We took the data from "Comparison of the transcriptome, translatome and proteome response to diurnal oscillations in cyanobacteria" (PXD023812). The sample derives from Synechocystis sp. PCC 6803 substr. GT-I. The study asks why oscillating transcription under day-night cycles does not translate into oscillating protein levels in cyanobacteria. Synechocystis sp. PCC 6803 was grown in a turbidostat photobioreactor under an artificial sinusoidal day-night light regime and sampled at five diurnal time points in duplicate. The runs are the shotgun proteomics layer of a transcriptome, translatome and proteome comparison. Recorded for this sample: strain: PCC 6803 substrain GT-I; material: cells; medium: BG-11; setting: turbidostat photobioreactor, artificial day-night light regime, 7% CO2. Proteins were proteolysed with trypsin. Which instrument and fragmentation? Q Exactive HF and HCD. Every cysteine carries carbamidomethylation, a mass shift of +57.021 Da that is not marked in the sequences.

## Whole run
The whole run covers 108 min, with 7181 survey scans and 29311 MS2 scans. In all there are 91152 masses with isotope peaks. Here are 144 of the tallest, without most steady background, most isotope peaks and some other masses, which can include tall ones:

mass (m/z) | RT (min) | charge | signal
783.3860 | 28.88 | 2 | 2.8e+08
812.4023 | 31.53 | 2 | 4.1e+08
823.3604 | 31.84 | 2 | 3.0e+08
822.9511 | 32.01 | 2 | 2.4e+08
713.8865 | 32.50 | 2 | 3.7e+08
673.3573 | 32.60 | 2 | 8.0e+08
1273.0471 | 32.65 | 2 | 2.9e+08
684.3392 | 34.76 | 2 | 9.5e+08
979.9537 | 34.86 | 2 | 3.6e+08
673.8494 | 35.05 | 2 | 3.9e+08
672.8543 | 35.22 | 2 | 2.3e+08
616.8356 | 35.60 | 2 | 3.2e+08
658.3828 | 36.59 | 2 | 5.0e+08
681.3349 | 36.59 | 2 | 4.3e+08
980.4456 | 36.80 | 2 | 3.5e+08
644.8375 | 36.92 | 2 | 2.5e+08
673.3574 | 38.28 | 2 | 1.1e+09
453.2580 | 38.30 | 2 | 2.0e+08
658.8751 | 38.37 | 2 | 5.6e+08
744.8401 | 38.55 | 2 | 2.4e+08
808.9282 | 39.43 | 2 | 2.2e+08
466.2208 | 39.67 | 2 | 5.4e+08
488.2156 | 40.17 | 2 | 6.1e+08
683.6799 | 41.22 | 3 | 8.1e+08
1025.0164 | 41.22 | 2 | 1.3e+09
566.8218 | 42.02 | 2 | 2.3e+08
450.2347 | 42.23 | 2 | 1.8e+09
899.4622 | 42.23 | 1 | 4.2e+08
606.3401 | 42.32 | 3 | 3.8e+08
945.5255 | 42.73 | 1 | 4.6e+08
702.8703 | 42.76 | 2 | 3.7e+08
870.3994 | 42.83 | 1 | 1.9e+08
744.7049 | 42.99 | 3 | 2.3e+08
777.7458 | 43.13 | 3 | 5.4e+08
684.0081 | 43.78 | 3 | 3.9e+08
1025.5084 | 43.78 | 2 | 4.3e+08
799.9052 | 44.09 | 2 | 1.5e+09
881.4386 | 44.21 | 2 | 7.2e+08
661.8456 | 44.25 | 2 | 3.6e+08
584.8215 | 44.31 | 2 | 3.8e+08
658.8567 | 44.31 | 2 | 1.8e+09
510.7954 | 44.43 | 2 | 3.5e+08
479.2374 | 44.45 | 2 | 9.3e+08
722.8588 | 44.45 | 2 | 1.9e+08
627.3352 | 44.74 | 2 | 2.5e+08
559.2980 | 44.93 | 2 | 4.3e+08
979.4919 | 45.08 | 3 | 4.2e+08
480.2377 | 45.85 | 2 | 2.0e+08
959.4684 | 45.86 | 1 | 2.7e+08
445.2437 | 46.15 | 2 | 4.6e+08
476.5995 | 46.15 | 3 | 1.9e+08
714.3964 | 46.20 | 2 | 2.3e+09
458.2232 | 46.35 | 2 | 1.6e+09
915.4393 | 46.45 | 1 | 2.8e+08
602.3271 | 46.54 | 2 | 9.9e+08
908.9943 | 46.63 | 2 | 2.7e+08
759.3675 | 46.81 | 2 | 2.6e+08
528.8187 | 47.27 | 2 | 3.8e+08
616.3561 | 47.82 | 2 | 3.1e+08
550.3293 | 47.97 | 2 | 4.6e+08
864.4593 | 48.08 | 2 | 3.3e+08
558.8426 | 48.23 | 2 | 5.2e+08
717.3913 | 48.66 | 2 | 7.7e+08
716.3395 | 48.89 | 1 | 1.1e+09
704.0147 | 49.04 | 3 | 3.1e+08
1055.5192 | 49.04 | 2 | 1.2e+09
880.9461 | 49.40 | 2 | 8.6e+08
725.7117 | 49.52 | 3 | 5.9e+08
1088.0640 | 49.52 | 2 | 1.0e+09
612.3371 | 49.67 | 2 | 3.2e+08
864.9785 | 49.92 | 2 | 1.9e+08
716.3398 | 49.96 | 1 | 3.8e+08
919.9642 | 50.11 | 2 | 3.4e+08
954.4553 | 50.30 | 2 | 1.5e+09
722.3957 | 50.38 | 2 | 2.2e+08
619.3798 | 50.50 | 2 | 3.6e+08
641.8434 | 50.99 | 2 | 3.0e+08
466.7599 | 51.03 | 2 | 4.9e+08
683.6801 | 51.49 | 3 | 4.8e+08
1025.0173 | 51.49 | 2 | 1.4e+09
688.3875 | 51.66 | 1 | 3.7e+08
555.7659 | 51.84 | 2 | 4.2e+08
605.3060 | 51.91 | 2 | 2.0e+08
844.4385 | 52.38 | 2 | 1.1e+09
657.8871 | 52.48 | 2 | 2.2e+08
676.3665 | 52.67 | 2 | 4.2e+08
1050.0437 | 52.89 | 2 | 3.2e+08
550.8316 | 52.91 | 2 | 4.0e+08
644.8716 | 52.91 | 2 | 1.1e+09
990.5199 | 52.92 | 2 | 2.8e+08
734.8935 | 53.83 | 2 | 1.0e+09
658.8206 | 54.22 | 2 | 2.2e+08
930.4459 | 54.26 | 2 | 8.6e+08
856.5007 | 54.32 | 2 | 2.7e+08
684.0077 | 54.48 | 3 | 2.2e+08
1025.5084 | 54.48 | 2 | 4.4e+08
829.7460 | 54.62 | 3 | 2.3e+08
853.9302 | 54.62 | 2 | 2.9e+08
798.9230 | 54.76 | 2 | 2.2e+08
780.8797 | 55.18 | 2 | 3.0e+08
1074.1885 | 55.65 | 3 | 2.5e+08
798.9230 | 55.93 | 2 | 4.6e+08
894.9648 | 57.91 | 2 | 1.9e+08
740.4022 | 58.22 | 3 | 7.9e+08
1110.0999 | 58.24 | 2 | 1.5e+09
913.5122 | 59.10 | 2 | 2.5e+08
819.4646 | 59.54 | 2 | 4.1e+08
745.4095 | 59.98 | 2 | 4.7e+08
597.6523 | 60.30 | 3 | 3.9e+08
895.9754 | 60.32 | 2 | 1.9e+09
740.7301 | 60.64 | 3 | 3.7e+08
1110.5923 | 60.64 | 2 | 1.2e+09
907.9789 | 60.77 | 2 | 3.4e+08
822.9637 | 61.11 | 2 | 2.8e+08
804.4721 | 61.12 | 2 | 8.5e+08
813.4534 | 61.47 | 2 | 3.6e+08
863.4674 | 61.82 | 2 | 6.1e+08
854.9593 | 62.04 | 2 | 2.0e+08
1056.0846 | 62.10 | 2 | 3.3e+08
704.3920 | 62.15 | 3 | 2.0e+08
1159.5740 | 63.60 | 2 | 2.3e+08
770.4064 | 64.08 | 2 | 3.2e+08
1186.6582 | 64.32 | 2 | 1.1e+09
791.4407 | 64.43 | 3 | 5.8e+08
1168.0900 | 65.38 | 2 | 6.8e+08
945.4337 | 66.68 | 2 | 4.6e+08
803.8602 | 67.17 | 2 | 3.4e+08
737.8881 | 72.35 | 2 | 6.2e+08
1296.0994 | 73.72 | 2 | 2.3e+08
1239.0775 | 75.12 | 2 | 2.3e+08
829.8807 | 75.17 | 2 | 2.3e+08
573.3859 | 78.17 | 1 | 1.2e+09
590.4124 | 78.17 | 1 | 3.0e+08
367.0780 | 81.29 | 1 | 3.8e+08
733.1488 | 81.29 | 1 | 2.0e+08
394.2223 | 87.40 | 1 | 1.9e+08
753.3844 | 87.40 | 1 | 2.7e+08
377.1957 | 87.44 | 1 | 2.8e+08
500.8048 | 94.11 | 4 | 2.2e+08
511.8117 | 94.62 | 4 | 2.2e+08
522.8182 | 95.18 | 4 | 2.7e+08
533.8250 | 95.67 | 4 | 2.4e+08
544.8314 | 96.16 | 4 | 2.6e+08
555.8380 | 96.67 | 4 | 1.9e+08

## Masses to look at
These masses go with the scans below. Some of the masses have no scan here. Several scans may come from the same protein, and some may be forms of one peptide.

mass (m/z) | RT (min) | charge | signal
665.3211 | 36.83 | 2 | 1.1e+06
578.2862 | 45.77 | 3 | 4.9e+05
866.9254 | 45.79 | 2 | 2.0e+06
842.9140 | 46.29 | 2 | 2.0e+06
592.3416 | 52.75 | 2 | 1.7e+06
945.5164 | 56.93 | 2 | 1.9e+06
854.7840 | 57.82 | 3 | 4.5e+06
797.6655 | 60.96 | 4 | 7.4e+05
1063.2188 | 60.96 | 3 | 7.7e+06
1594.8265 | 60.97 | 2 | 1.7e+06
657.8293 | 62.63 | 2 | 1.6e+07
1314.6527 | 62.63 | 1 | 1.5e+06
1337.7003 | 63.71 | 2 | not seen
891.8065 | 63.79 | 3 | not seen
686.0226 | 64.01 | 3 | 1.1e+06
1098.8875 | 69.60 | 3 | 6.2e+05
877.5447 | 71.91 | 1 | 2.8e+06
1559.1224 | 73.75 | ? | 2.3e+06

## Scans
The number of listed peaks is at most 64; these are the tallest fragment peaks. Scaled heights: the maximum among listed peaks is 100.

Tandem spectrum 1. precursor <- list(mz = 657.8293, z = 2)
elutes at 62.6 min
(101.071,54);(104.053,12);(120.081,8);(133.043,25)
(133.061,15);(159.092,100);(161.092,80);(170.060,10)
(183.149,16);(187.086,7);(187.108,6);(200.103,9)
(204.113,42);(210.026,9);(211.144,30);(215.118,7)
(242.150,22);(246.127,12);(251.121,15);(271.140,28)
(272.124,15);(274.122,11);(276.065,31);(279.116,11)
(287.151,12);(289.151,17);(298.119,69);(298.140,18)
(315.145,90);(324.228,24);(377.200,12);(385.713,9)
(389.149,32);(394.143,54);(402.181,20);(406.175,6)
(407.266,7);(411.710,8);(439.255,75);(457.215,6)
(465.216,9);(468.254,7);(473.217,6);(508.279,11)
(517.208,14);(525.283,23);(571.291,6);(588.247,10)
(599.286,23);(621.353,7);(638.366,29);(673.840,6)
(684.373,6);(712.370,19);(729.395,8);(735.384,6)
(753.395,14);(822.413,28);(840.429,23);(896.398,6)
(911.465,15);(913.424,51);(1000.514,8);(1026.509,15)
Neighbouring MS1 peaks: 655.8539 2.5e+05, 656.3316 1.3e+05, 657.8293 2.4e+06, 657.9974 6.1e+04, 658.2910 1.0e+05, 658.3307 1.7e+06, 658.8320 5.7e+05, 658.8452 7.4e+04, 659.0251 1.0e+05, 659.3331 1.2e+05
Peak identities:
y2+ +AA: 161.09
y3+ +Q: 289.15
y9+: 1000.51
b2+ +WQ: 315.15
b4+ +PL: 525.28
b5+ +L: 638.37
b6+ +D: 753.40
b7+ +C: 913.42
b8+ +L: 1026.51
y3-H2O+: 271.14
y3-NH3+: 272.12
b2-NH3+: 298.12
b6-H2O+: 735.38
b7-NH3+: 896.40
a2+: 287.15
internal-PLL: 324.23
internal-LDC: 389.15
internal-CLQ: 402.18
internal-PLLD: 439.26
internal-CLQA: 473.22
internal-DCLQ: 517.21
internal-PLLDC: 599.29
internal-PLLDCL: 712.37
immonium Q: 101.07
immonium C(cam): 133.04
immonium W: 159.09
Call: WQPLLDCLQAA
ID confidence: almost certain
Source protein: NAD(P)H-quinone oxidoreductase subunit N (ndhN, P74069)

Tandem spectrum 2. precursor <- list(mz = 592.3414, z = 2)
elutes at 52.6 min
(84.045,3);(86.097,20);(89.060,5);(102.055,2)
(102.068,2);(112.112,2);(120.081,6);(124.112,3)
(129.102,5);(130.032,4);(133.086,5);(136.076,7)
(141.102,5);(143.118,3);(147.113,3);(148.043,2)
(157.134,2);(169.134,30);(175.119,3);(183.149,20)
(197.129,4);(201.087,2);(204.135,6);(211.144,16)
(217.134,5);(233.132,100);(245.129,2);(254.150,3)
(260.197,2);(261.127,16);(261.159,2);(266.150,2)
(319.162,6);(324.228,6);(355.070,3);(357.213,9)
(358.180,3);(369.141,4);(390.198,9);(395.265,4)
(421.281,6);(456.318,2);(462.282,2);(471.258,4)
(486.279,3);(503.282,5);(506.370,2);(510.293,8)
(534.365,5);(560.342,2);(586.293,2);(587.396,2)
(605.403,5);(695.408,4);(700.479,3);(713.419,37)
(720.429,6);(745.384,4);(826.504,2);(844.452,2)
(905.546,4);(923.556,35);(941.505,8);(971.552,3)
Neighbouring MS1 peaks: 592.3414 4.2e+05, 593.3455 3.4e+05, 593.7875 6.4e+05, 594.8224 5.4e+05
Peak identities:
y1+ +K: 147.11
y2+ +G: 204.14
y3+ +N[+0.9840]: 319.16
y4+ +A: 390.20
y5+ +I: 503.28
y7+ +PL: 713.42
y7++: 357.21
y8+ +L: 826.50
y9+ +P: 923.56
y9++: 462.28
b2+ +M[+15.9949]L: 261.13
b3+ +P: 358.18
y1-H2O+: 129.10
b2-CH4SO+: 197.13
a2+: 233.13
prec-CH4SO++: 560.34
internal-LP-CO: 183.15
internal-LP: 211.14
internal-LPL: 324.23
internal-PLIA: 395.27
internal-LPLP: 421.28
internal-PLIAN[+0.9840]: 510.29
internal-PLPLI: 534.37
internal-PLPLIA: 605.40
immonium L/I: 86.10
Call: M[+15.9949]LPLPLIAN[+0.9840]GK
ID confidence: almost certain
Source protein: NAD(P)H-quinone oxidoreductase subunit N (ndhN, P74069)

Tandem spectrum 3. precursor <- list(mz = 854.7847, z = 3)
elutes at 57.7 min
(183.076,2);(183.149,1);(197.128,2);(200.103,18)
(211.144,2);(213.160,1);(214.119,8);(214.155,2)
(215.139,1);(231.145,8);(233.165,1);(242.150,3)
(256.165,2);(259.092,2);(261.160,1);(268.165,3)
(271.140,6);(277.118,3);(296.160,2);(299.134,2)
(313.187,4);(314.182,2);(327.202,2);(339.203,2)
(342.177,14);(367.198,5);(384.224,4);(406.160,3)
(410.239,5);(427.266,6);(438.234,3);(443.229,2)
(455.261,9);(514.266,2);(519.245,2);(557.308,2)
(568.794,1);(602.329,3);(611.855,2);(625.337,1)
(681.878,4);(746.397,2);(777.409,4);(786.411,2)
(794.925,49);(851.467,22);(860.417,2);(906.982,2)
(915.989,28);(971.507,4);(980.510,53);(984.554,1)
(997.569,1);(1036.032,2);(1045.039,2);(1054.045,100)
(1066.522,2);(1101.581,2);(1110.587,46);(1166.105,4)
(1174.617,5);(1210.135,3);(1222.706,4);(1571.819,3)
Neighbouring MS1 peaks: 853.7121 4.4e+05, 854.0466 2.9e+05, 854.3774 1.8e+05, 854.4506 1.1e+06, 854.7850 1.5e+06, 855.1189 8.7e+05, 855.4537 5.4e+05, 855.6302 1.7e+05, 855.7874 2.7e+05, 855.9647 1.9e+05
Peak identities: no assignments
Call: no confident match

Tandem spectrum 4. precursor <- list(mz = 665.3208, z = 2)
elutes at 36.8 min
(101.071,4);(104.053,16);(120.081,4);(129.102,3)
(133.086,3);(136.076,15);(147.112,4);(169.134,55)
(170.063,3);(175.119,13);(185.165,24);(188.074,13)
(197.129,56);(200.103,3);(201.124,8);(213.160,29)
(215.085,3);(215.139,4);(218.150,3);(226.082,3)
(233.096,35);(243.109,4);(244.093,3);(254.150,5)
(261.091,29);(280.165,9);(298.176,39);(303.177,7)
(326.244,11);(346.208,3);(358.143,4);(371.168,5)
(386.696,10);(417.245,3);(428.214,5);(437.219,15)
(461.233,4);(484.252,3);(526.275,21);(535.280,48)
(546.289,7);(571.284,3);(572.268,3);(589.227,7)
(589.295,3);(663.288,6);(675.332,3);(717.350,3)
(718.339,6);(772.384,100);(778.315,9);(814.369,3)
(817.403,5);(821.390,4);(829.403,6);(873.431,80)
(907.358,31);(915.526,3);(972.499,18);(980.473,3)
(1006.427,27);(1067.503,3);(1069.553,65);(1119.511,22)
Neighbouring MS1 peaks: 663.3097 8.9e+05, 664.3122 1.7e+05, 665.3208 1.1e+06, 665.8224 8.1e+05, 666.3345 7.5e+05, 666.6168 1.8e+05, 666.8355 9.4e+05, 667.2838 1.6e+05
Peak identities:
y1+ +R: 175.12
y3+ +LE: 417.25
y4+ +E: 546.29
y5+ +E: 675.33
y6+ +P: 772.38
y6++: 386.70
y7+ +T: 873.43
y7++: 437.22
y8+ +V: 972.50
y9+ +P: 1069.55
y9++: 535.28
b2+ +ME: 261.09
b3+ +P: 358.14
y7-H2O++: 428.21
y9-H2O++: 526.28
a2+: 233.10
internal-PV-CO: 169.13
internal-PV: 197.13
internal-VT: 201.12
internal-PVT-H2O: 280.17
internal-PVT: 298.18
immonium M: 104.05
Call: MEPVTPEELER
ID confidence: almost certain
Source protein: Protease (pqqE, P74305)

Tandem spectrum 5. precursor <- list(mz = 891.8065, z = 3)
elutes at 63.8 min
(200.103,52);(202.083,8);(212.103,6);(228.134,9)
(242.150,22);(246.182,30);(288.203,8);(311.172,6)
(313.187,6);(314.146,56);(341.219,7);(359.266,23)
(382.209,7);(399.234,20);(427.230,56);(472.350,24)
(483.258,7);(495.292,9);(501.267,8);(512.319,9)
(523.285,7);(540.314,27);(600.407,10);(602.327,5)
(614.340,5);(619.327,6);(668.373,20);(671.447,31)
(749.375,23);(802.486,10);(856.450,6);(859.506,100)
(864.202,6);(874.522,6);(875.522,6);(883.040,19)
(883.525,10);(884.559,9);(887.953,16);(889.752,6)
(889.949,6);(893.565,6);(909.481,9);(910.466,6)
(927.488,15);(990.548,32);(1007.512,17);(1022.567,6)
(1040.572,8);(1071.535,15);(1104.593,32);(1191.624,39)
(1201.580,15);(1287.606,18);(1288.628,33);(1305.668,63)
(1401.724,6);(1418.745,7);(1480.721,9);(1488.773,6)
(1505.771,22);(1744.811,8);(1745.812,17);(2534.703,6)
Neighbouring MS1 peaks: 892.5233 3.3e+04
Peak identities:
y2+ +VK: 246.18
y3+ +L: 359.27
y4+ +L: 472.35
y5+ +Q: 600.41
y6+ +A: 671.45
y7+ +M: 802.49
y8+ +G: 859.51
y9+ +M: 990.55
y10+ +N: 1104.59
y11+ +S: 1191.62
y12+ +N: 1305.67
y13+ +L: 1418.75
y14+ +S: 1505.77
y17++ +ALQ: 909.48
b2+ +AQ: 200.10
b3+ +N: 314.15
b4+ +L: 427.23
b5+ +L: 540.31
b6+ +Q: 668.37
b8+ +TS: 856.45
b9+ +A: 927.49
b10+ +L: 1040.57
y12-NH3+: 1288.63
y13-NH3+: 1401.72
b5-NH3+: 523.29
b9-NH3+: 910.47
b10-H2O+: 1022.57
a4+: 399.23
a5+: 512.32
internal-NS: 202.08
internal-NL: 228.13
internal-LQ: 242.15
internal-ALQ: 313.19
internal-NLL: 341.22
Call: AQNLLQTSALQSLNSNMGMAQLLVK
ID confidence: almost certain
Source protein: Protease (pqqE, P74305)

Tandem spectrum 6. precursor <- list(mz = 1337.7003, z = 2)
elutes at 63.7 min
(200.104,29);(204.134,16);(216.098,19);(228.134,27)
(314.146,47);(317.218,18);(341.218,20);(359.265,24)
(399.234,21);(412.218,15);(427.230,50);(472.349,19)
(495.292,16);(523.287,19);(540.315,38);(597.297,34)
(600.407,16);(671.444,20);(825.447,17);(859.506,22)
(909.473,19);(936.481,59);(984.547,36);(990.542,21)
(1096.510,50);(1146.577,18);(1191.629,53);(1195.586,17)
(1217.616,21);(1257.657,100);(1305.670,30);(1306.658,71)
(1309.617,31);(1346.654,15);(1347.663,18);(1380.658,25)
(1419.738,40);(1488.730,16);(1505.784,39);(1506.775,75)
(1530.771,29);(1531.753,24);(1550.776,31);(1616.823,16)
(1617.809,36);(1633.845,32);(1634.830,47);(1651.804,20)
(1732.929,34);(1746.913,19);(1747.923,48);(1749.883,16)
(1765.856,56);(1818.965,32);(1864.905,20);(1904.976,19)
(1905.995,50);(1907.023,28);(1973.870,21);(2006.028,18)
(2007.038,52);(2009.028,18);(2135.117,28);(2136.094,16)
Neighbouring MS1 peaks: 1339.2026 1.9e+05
Compared with scan 5, the neutral mass is about 0.99 Da heavier. Recurring here: scan 5's b5+, y3+, y4+, y5+, y6+, y8+, y9+ and y11+. Moved by the same mass: scan 5's y12+ to 1306.66, y13+ to 1419.74, y14+ to 1506.78.
Peak identities:
y3+ +LVK: 359.27
y4+ +L: 472.35
y5+ +Q: 600.41
y6+ +A: 671.44
y8+ +GM: 859.51
y9+ +M: 990.54
y11+ +SN: 1191.63
y12+ +N[+0.9840]: 1306.66
y13+ +L: 1419.74
y14+ +S: 1506.78
y15+ +Q: 1634.83
y16+ +L: 1747.92
y17+ +A: 1818.97
y18+ +S: 1906.00
y19+ +T: 2007.04
y20+ +Q: 2135.12
b2+ +AQ: 200.10
b3+ +N: 314.15
b4+ +L: 427.23
b5+ +L: 540.32
y14-H2O+: 1488.73
y15-H2O+: 1616.82
y15-NH3+: 1617.81
b5-NH3+: 523.29
b9-H2O+: 909.47
a4+: 399.23
internal-QS: 216.10
internal-NL: 228.13
internal-NLL: 341.22
Call: AQNLLQTSALQSLN[+0.9840]SNMGMAQLLVK
ID confidence: highly likely
Source protein: Protease (pqqE, P74305)

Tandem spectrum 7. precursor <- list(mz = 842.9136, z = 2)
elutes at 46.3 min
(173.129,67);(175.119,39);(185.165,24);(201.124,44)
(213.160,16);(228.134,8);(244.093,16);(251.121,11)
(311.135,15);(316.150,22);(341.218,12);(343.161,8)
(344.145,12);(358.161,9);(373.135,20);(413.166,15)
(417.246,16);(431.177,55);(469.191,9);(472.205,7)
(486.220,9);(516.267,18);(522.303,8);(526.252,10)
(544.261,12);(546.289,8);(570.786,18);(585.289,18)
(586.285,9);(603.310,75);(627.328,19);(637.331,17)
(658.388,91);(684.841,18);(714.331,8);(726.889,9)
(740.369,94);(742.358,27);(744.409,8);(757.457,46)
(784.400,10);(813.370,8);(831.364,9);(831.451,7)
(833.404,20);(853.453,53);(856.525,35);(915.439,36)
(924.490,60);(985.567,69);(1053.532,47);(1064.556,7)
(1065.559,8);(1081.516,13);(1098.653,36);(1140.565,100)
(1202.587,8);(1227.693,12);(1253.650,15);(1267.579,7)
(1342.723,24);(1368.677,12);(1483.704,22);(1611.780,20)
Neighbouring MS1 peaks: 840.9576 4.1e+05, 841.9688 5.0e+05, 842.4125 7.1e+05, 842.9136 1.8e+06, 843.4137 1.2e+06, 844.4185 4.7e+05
Peak identities:
y1+ +R: 175.12
y3+ +IE: 417.25
y4+ +E: 546.29
y5+ +G: 603.31
y6+ +H: 740.37
y7+ +L: 853.45
y8+ +A: 924.49
y9+ +E: 1053.53
y10+ +S: 1140.57
y10++: 570.79
y11+ +L: 1253.65
y11++: 627.33
y12+ +D: 1368.68
y12++: 684.84
y13+ +D: 1483.70
y13++: 742.36
b2+ +SL: 201.12
b3+ +D: 316.15
b4+ +D: 431.18
b5+ +L: 544.26
b10+: 1081.52
b12+ +GE: 1267.58
y5-NH3+: 586.29
b4-H2O+: 413.17
b5-H2O+: 526.25
b8-H2O+: 813.37
a2+: 173.13
a5+: 516.27
prec-H2O++: 833.40
internal-LDD: 344.15
Call: SLDDLSEALHGEIER via the M+1 peak
ID confidence: almost certain
Source protein: Protease (pqqE, P74305)

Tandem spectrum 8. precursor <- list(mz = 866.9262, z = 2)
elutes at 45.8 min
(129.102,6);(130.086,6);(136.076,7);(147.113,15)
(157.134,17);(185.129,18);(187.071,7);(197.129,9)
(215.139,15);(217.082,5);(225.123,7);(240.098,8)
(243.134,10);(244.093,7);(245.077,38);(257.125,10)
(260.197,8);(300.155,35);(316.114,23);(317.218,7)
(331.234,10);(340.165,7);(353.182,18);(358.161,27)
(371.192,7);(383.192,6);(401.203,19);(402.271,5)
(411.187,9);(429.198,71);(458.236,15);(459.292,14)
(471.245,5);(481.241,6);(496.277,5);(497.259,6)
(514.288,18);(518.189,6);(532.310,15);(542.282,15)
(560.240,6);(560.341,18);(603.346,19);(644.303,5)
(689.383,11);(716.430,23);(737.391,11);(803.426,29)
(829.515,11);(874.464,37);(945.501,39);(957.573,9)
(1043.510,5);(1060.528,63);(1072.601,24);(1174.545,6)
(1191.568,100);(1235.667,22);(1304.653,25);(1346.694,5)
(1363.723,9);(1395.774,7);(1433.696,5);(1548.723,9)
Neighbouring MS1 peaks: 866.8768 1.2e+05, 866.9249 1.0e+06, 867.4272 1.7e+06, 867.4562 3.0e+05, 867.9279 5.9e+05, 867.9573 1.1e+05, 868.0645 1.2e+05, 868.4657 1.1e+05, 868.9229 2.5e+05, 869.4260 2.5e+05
Peak identities:
y1+ +K: 147.11
y2+ +I: 260.20
y3+ +A: 331.23
y4+ +A: 402.27
y5+ +G: 459.29
y6+ +T: 560.34
y7+ +E: 689.38
y8+ +N: 803.43
y9+ +A: 874.46
y10+ +A: 945.50
y11+ +D: 1060.53
y12+ +M: 1191.57
y13+ +I: 1304.65
y14+ +E: 1433.70
y15+ +N[+0.9840]: 1548.72
b2+ +LA: 185.13
b3+ +N[+0.9840]: 300.16
b4+ +E: 429.20
b5+ +I: 542.28
y1-H2O+: 129.10
y1-NH3+: 130.09
y11-NH3+: 1043.51
y12-NH3+: 1174.55
b4-H2O+: 411.19
a2+: 157.13
a4+: 401.20
a5+: 514.29
internal-AN[+0.9840]: 187.07
internal-EI-CO: 215.14
internal-N[+0.9840]E-CO: 217.08
internal-EI-H2O: 225.12
internal-EI: 243.13
internal-NE: 244.09
internal-N[+0.9840]E: 245.08
internal-AAN: 257.13
internal-AN[+0.9840]E: 316.11
internal-N[+0.9840]EI: 358.16
Call: LAN[+0.9840]EIMDAANETGAAIK
ID confidence: almost certain
Source protein: Small ribosomal subunit protein uS7 (rpsG, P74229)

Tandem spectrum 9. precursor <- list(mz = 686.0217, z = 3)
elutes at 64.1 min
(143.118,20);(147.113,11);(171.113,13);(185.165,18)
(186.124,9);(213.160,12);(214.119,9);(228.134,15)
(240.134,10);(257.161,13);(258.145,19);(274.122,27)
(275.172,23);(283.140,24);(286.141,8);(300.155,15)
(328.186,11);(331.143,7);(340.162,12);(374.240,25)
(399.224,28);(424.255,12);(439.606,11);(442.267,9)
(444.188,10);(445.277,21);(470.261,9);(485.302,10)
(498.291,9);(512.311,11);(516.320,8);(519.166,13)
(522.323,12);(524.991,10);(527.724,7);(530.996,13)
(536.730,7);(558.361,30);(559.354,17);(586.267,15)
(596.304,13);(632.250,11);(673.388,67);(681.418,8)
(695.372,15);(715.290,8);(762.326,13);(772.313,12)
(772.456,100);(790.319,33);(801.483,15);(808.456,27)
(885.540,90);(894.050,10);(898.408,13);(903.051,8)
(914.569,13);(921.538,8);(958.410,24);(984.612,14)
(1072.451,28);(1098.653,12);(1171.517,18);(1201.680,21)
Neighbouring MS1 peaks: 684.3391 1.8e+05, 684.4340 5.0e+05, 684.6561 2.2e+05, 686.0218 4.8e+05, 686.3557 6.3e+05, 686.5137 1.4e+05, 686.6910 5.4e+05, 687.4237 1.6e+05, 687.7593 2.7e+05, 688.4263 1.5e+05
Peak identities:
y1+ +K: 147.11
y2+ +Q: 275.17
y3+ +V: 374.24
y4+ +A: 445.28
y5+ +L: 558.36
y6+ +D: 673.39
y7+ +V: 772.46
y8+ +L: 885.54
y9+ +V: 984.61
y10+ +N: 1098.65
b2+ +IC: 274.12
b3+ +G: 331.14
b5+ +WD: 632.25
b7+ +TG: 790.32
b9+ +PA: 958.41
b10+ +N: 1072.45
b11+ +V: 1171.52
y2-H2O+: 257.16
y2-NH3+: 258.15
b6-H2O+: 715.29
b7-H2O+: 772.31
a7+: 762.33
internal-AV-CO: 143.12
internal-AV: 171.11
internal-VL-CO: 185.17
internal-NV-CO: 186.12
internal-VL: 213.16
internal-NV: 214.12
internal-VQ: 228.13
internal-PAN: 283.14
internal-DLA: 300.16
internal-LVD: 328.19
internal-GPAN: 340.16
internal-VDLA: 399.22
internal-CGWD: 519.17
Call: ICGWDTGPANVLVDLAVQK
ID confidence: almost certain
Source protein: Anhydro-N-acetylmuramic acid kinase (anmK, P74706)

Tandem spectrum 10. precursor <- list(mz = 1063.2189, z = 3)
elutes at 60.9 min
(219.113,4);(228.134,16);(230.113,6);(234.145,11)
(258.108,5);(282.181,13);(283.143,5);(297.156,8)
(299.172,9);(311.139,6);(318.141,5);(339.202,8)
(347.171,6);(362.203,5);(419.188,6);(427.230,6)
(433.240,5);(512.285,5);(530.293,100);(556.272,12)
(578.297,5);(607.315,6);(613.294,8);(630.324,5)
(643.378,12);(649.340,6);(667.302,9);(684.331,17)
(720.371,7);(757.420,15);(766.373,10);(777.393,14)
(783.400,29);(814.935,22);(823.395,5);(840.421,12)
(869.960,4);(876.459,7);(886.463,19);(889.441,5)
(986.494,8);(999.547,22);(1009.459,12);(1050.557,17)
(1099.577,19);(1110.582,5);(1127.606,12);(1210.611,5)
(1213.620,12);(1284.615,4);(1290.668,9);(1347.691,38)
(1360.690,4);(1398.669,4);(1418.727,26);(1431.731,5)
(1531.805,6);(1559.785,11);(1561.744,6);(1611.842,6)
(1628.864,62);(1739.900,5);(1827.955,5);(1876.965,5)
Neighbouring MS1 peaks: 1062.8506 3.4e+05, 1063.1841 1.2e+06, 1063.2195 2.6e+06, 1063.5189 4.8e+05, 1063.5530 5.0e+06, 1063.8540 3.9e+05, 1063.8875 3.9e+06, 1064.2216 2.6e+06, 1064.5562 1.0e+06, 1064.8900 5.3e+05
Peak identities:
y2+ +SK: 234.15
y3+ +Q: 362.20
y4+ +A: 433.24
y5+ +P: 530.29
y6+ +L: 643.38
y7+ +N: 757.42
y8+ +E: 886.46
y9+ +L: 999.55
y10+ +Q: 1127.61
y11+ +Y: 1290.67
y12+ +G: 1347.69
y13+ +A: 1418.73
y14+ +I: 1531.81
y15+ +P: 1628.86
y15++: 814.94
y17+ +AQ: 1827.96
b2+ +NI: 228.13
b3+ +A: 299.17
b4+ +Q: 427.23
b5+ +E: 556.27
b6+ +G: 613.29
b7+ +A: 684.33
b8+ +V: 783.40
b9+ +G: 840.42
b11+ +PI: 1050.56
b12+ +Y: 1213.62
b13+ +F: 1360.69
b14+ +A: 1431.73
b15+ +Q: 1559.79
y5-H2O+: 512.29
y10-NH3+: 1110.58
y15-NH3+: 1611.84
y16-NH3+: 1739.90
y16-H2O++: 869.96
b7-NH3+: 667.30
b8-NH3+: 766.37
b9-NH3+: 823.40
internal-FA: 219.11
internal-QE-CO: 230.11
internal-QE: 258.11
internal-PIA: 282.18
internal-YF-CO: 283.14
internal-AQP: 297.16
internal-YF: 311.14
internal-QPI: 339.20
internal-FAQ: 347.17
internal-PIAGYQ: 630.32
internal-PIYFAQ: 720.37
Call: NIAQEGAVGPIYFAQPIAGYQLENLPAQSK
ID confidence: almost certain
Source protein: NAD(P)H-quinone oxidoreductase subunit N (ndhN, P74069)

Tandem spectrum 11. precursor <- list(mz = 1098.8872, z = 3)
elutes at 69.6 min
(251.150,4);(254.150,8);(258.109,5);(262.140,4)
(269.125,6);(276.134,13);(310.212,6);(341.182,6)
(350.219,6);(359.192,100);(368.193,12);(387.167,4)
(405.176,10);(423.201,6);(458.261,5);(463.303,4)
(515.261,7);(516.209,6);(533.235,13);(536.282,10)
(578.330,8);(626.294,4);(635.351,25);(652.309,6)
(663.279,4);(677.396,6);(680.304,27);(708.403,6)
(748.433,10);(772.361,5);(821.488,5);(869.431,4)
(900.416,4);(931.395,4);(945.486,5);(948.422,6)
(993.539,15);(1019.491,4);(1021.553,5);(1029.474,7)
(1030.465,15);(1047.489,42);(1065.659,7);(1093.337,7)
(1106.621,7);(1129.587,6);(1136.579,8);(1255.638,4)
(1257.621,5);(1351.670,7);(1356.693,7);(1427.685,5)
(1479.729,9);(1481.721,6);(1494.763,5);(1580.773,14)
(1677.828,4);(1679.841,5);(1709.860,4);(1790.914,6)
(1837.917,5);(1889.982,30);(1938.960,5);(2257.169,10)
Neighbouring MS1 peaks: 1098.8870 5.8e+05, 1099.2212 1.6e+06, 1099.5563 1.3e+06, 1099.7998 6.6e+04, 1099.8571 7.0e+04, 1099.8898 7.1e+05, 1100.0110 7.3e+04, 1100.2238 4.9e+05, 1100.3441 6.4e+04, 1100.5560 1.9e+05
Peak identities:
y3+ +VGS: 262.14
y4+ +P: 359.19
y5+ +V: 458.26
y7+ +HL: 708.40
y8+ +I: 821.49
y10+ +GD: 993.54
y11+ +L: 1106.62
y14+ +DCL: 1494.76
y16+ +SQ: 1709.86
y18+ +GA: 1837.92
y19+ +T: 1938.96
b2+ +FQ: 276.13
b3+ +E: 405.18
b4+ +Q: 533.24
b5+ +F: 680.30
b8+ +PGN: 948.42
b9+ +V: 1047.49
b11+ +PL: 1257.62
b12+ +V: 1356.69
y4-H2O+: 341.18
b3-H2O+: 387.17
b4-NH3+: 516.21
b5-NH3+: 663.28
b8-NH3+: 931.40
b9-H2O+: 1029.47
b9-NH3+: 1030.47
a5+: 652.31
a9+: 1019.49
internal-IH: 251.15
internal-PVG: 254.15
internal-QE: 258.11
internal-PGN: 269.13
internal-VPL: 310.21
internal-HLV: 350.22
internal-PGNV: 368.19
internal-GDIH: 423.20
internal-IHLV: 463.30
internal-PGNVPL: 578.33
Call: FQEQFPGNVPLVTGASQDCLLGDIHLVPVGS
ID confidence: almost certain
Source protein: Anhydro-N-acetylmuramic acid kinase (anmK, P74706)

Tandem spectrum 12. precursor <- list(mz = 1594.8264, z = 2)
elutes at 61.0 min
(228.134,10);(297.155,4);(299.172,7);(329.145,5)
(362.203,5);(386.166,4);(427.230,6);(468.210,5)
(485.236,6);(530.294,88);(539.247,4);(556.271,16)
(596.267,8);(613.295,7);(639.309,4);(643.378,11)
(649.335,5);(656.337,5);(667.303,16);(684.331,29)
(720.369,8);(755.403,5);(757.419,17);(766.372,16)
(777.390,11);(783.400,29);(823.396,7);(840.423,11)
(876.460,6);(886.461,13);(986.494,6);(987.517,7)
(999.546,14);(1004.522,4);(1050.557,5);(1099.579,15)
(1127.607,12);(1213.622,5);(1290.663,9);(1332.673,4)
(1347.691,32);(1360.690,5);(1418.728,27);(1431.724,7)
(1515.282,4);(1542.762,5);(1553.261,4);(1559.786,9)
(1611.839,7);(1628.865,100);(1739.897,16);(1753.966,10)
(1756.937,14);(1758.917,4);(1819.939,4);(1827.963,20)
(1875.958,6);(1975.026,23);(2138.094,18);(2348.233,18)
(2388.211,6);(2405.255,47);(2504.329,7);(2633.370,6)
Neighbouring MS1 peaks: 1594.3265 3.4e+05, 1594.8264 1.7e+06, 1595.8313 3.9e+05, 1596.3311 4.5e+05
Peak identities:
y3+ +QSK: 362.20
y5+ +PA: 530.29
y6+ +L: 643.38
y7+ +N: 757.42
y8+ +E: 886.46
y9+ +L: 999.55
y10+ +Q: 1127.61
y11+ +Y: 1290.66
y12+ +G: 1347.69
y13+ +A: 1418.73
y15+ +PI: 1628.87
y16+ +Q: 1756.94
y17+ +A: 1827.96
y18+ +F: 1975.03
y19+ +Y: 2138.09
y21+ +PI: 2348.23
y22+ +G: 2405.26
y23+ +V: 2504.33
b2+ +NI: 228.13
b3+ +A: 299.17
b4+ +Q: 427.23
b5+ +E: 556.27
b6+ +G: 613.30
b7+ +A: 684.33
b8+ +V: 783.40
b9+ +G: 840.42
b11+ +PI: 1050.56
b12+ +Y: 1213.62
b13+ +F: 1360.69
b14+ +A: 1431.72
b15+ +Q: 1559.79
y15-NH3+: 1611.84
y16-NH3+: 1739.90
y22-NH3+: 2388.21
b5-NH3+: 539.25
b6-NH3+: 596.27
b7-NH3+: 667.30
b8-NH3+: 766.37
b9-NH3+: 823.40
b15-NH3+: 1542.76
a7+: 656.34
a8+: 755.40
internal-AQP: 297.16
internal-AQE: 329.15
internal-AQEG: 386.17
internal-QLEN: 485.24
internal-PIYFAQ: 720.37
Call: NIAQEGAVGPIYFAQPIAGYQLENLPAQSK via the M+1 peak
ID confidence: almost certain
Source protein: NAD(P)H-quinone oxidoreductase subunit N (ndhN, P74069)

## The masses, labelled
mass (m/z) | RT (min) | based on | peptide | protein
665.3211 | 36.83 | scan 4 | MEPVTPEELER | pqqE
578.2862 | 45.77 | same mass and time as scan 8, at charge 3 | LAN[+0.9840]EIMDAANETGAAIK | rpsG
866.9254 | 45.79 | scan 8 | LAN[+0.9840]EIMDAANETGAAIK | rpsG
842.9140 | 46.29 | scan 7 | SLDDLSEALHGEIER via the M+1 peak | pqqE
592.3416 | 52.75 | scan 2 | M[+15.9949]LPLPLIAN[+0.9840]GK | ndhN
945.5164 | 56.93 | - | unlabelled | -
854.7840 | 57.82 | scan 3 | unlabelled | -
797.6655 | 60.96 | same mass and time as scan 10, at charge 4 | NIAQEGAVGPIYFAQPIAGYQLENLPAQSK | ndhN
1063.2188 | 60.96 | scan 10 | NIAQEGAVGPIYFAQPIAGYQLENLPAQSK | ndhN
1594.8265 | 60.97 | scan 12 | NIAQEGAVGPIYFAQPIAGYQLENLPAQSK via the M+1 peak | ndhN
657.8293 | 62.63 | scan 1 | WQPLLDCLQAA | ndhN
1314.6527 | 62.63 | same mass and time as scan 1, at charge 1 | WQPLLDCLQAA | ndhN
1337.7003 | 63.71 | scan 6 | AQNLLQTSALQSLN[+0.9840]SNMGMAQLLVK | pqqE
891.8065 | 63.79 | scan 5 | AQNLLQTSALQSLNSNMGMAQLLVK | pqqE
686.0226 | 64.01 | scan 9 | ICGWDTGPANVLVDLAVQK | anmK
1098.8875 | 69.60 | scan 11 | FQEQFPGNVPLVTGASQDCLLGDIHLVPVGS | anmK
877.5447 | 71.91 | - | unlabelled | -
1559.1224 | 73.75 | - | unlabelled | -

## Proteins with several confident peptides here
- Scans 1, 2, 10 and 12: 3 peptides of NAD(P)H-quinone oxidoreductase subunit N (ndhN, P74069). These scans cover residues 1-11, 78-107 and 151-161 of its 161 residues.
- Scans 4, 5, 6 and 7: 3 peptides of Protease (pqqE, P74305). These scans cover residues 421-435 and 438-473 of its 524 residues.
- Scans 9 and 11: 2 peptides of Anhydro-N-acetylmuramic acid kinase (anmK, P74706). These scans cover residues 191-209 and 357-387 of its 387 residues.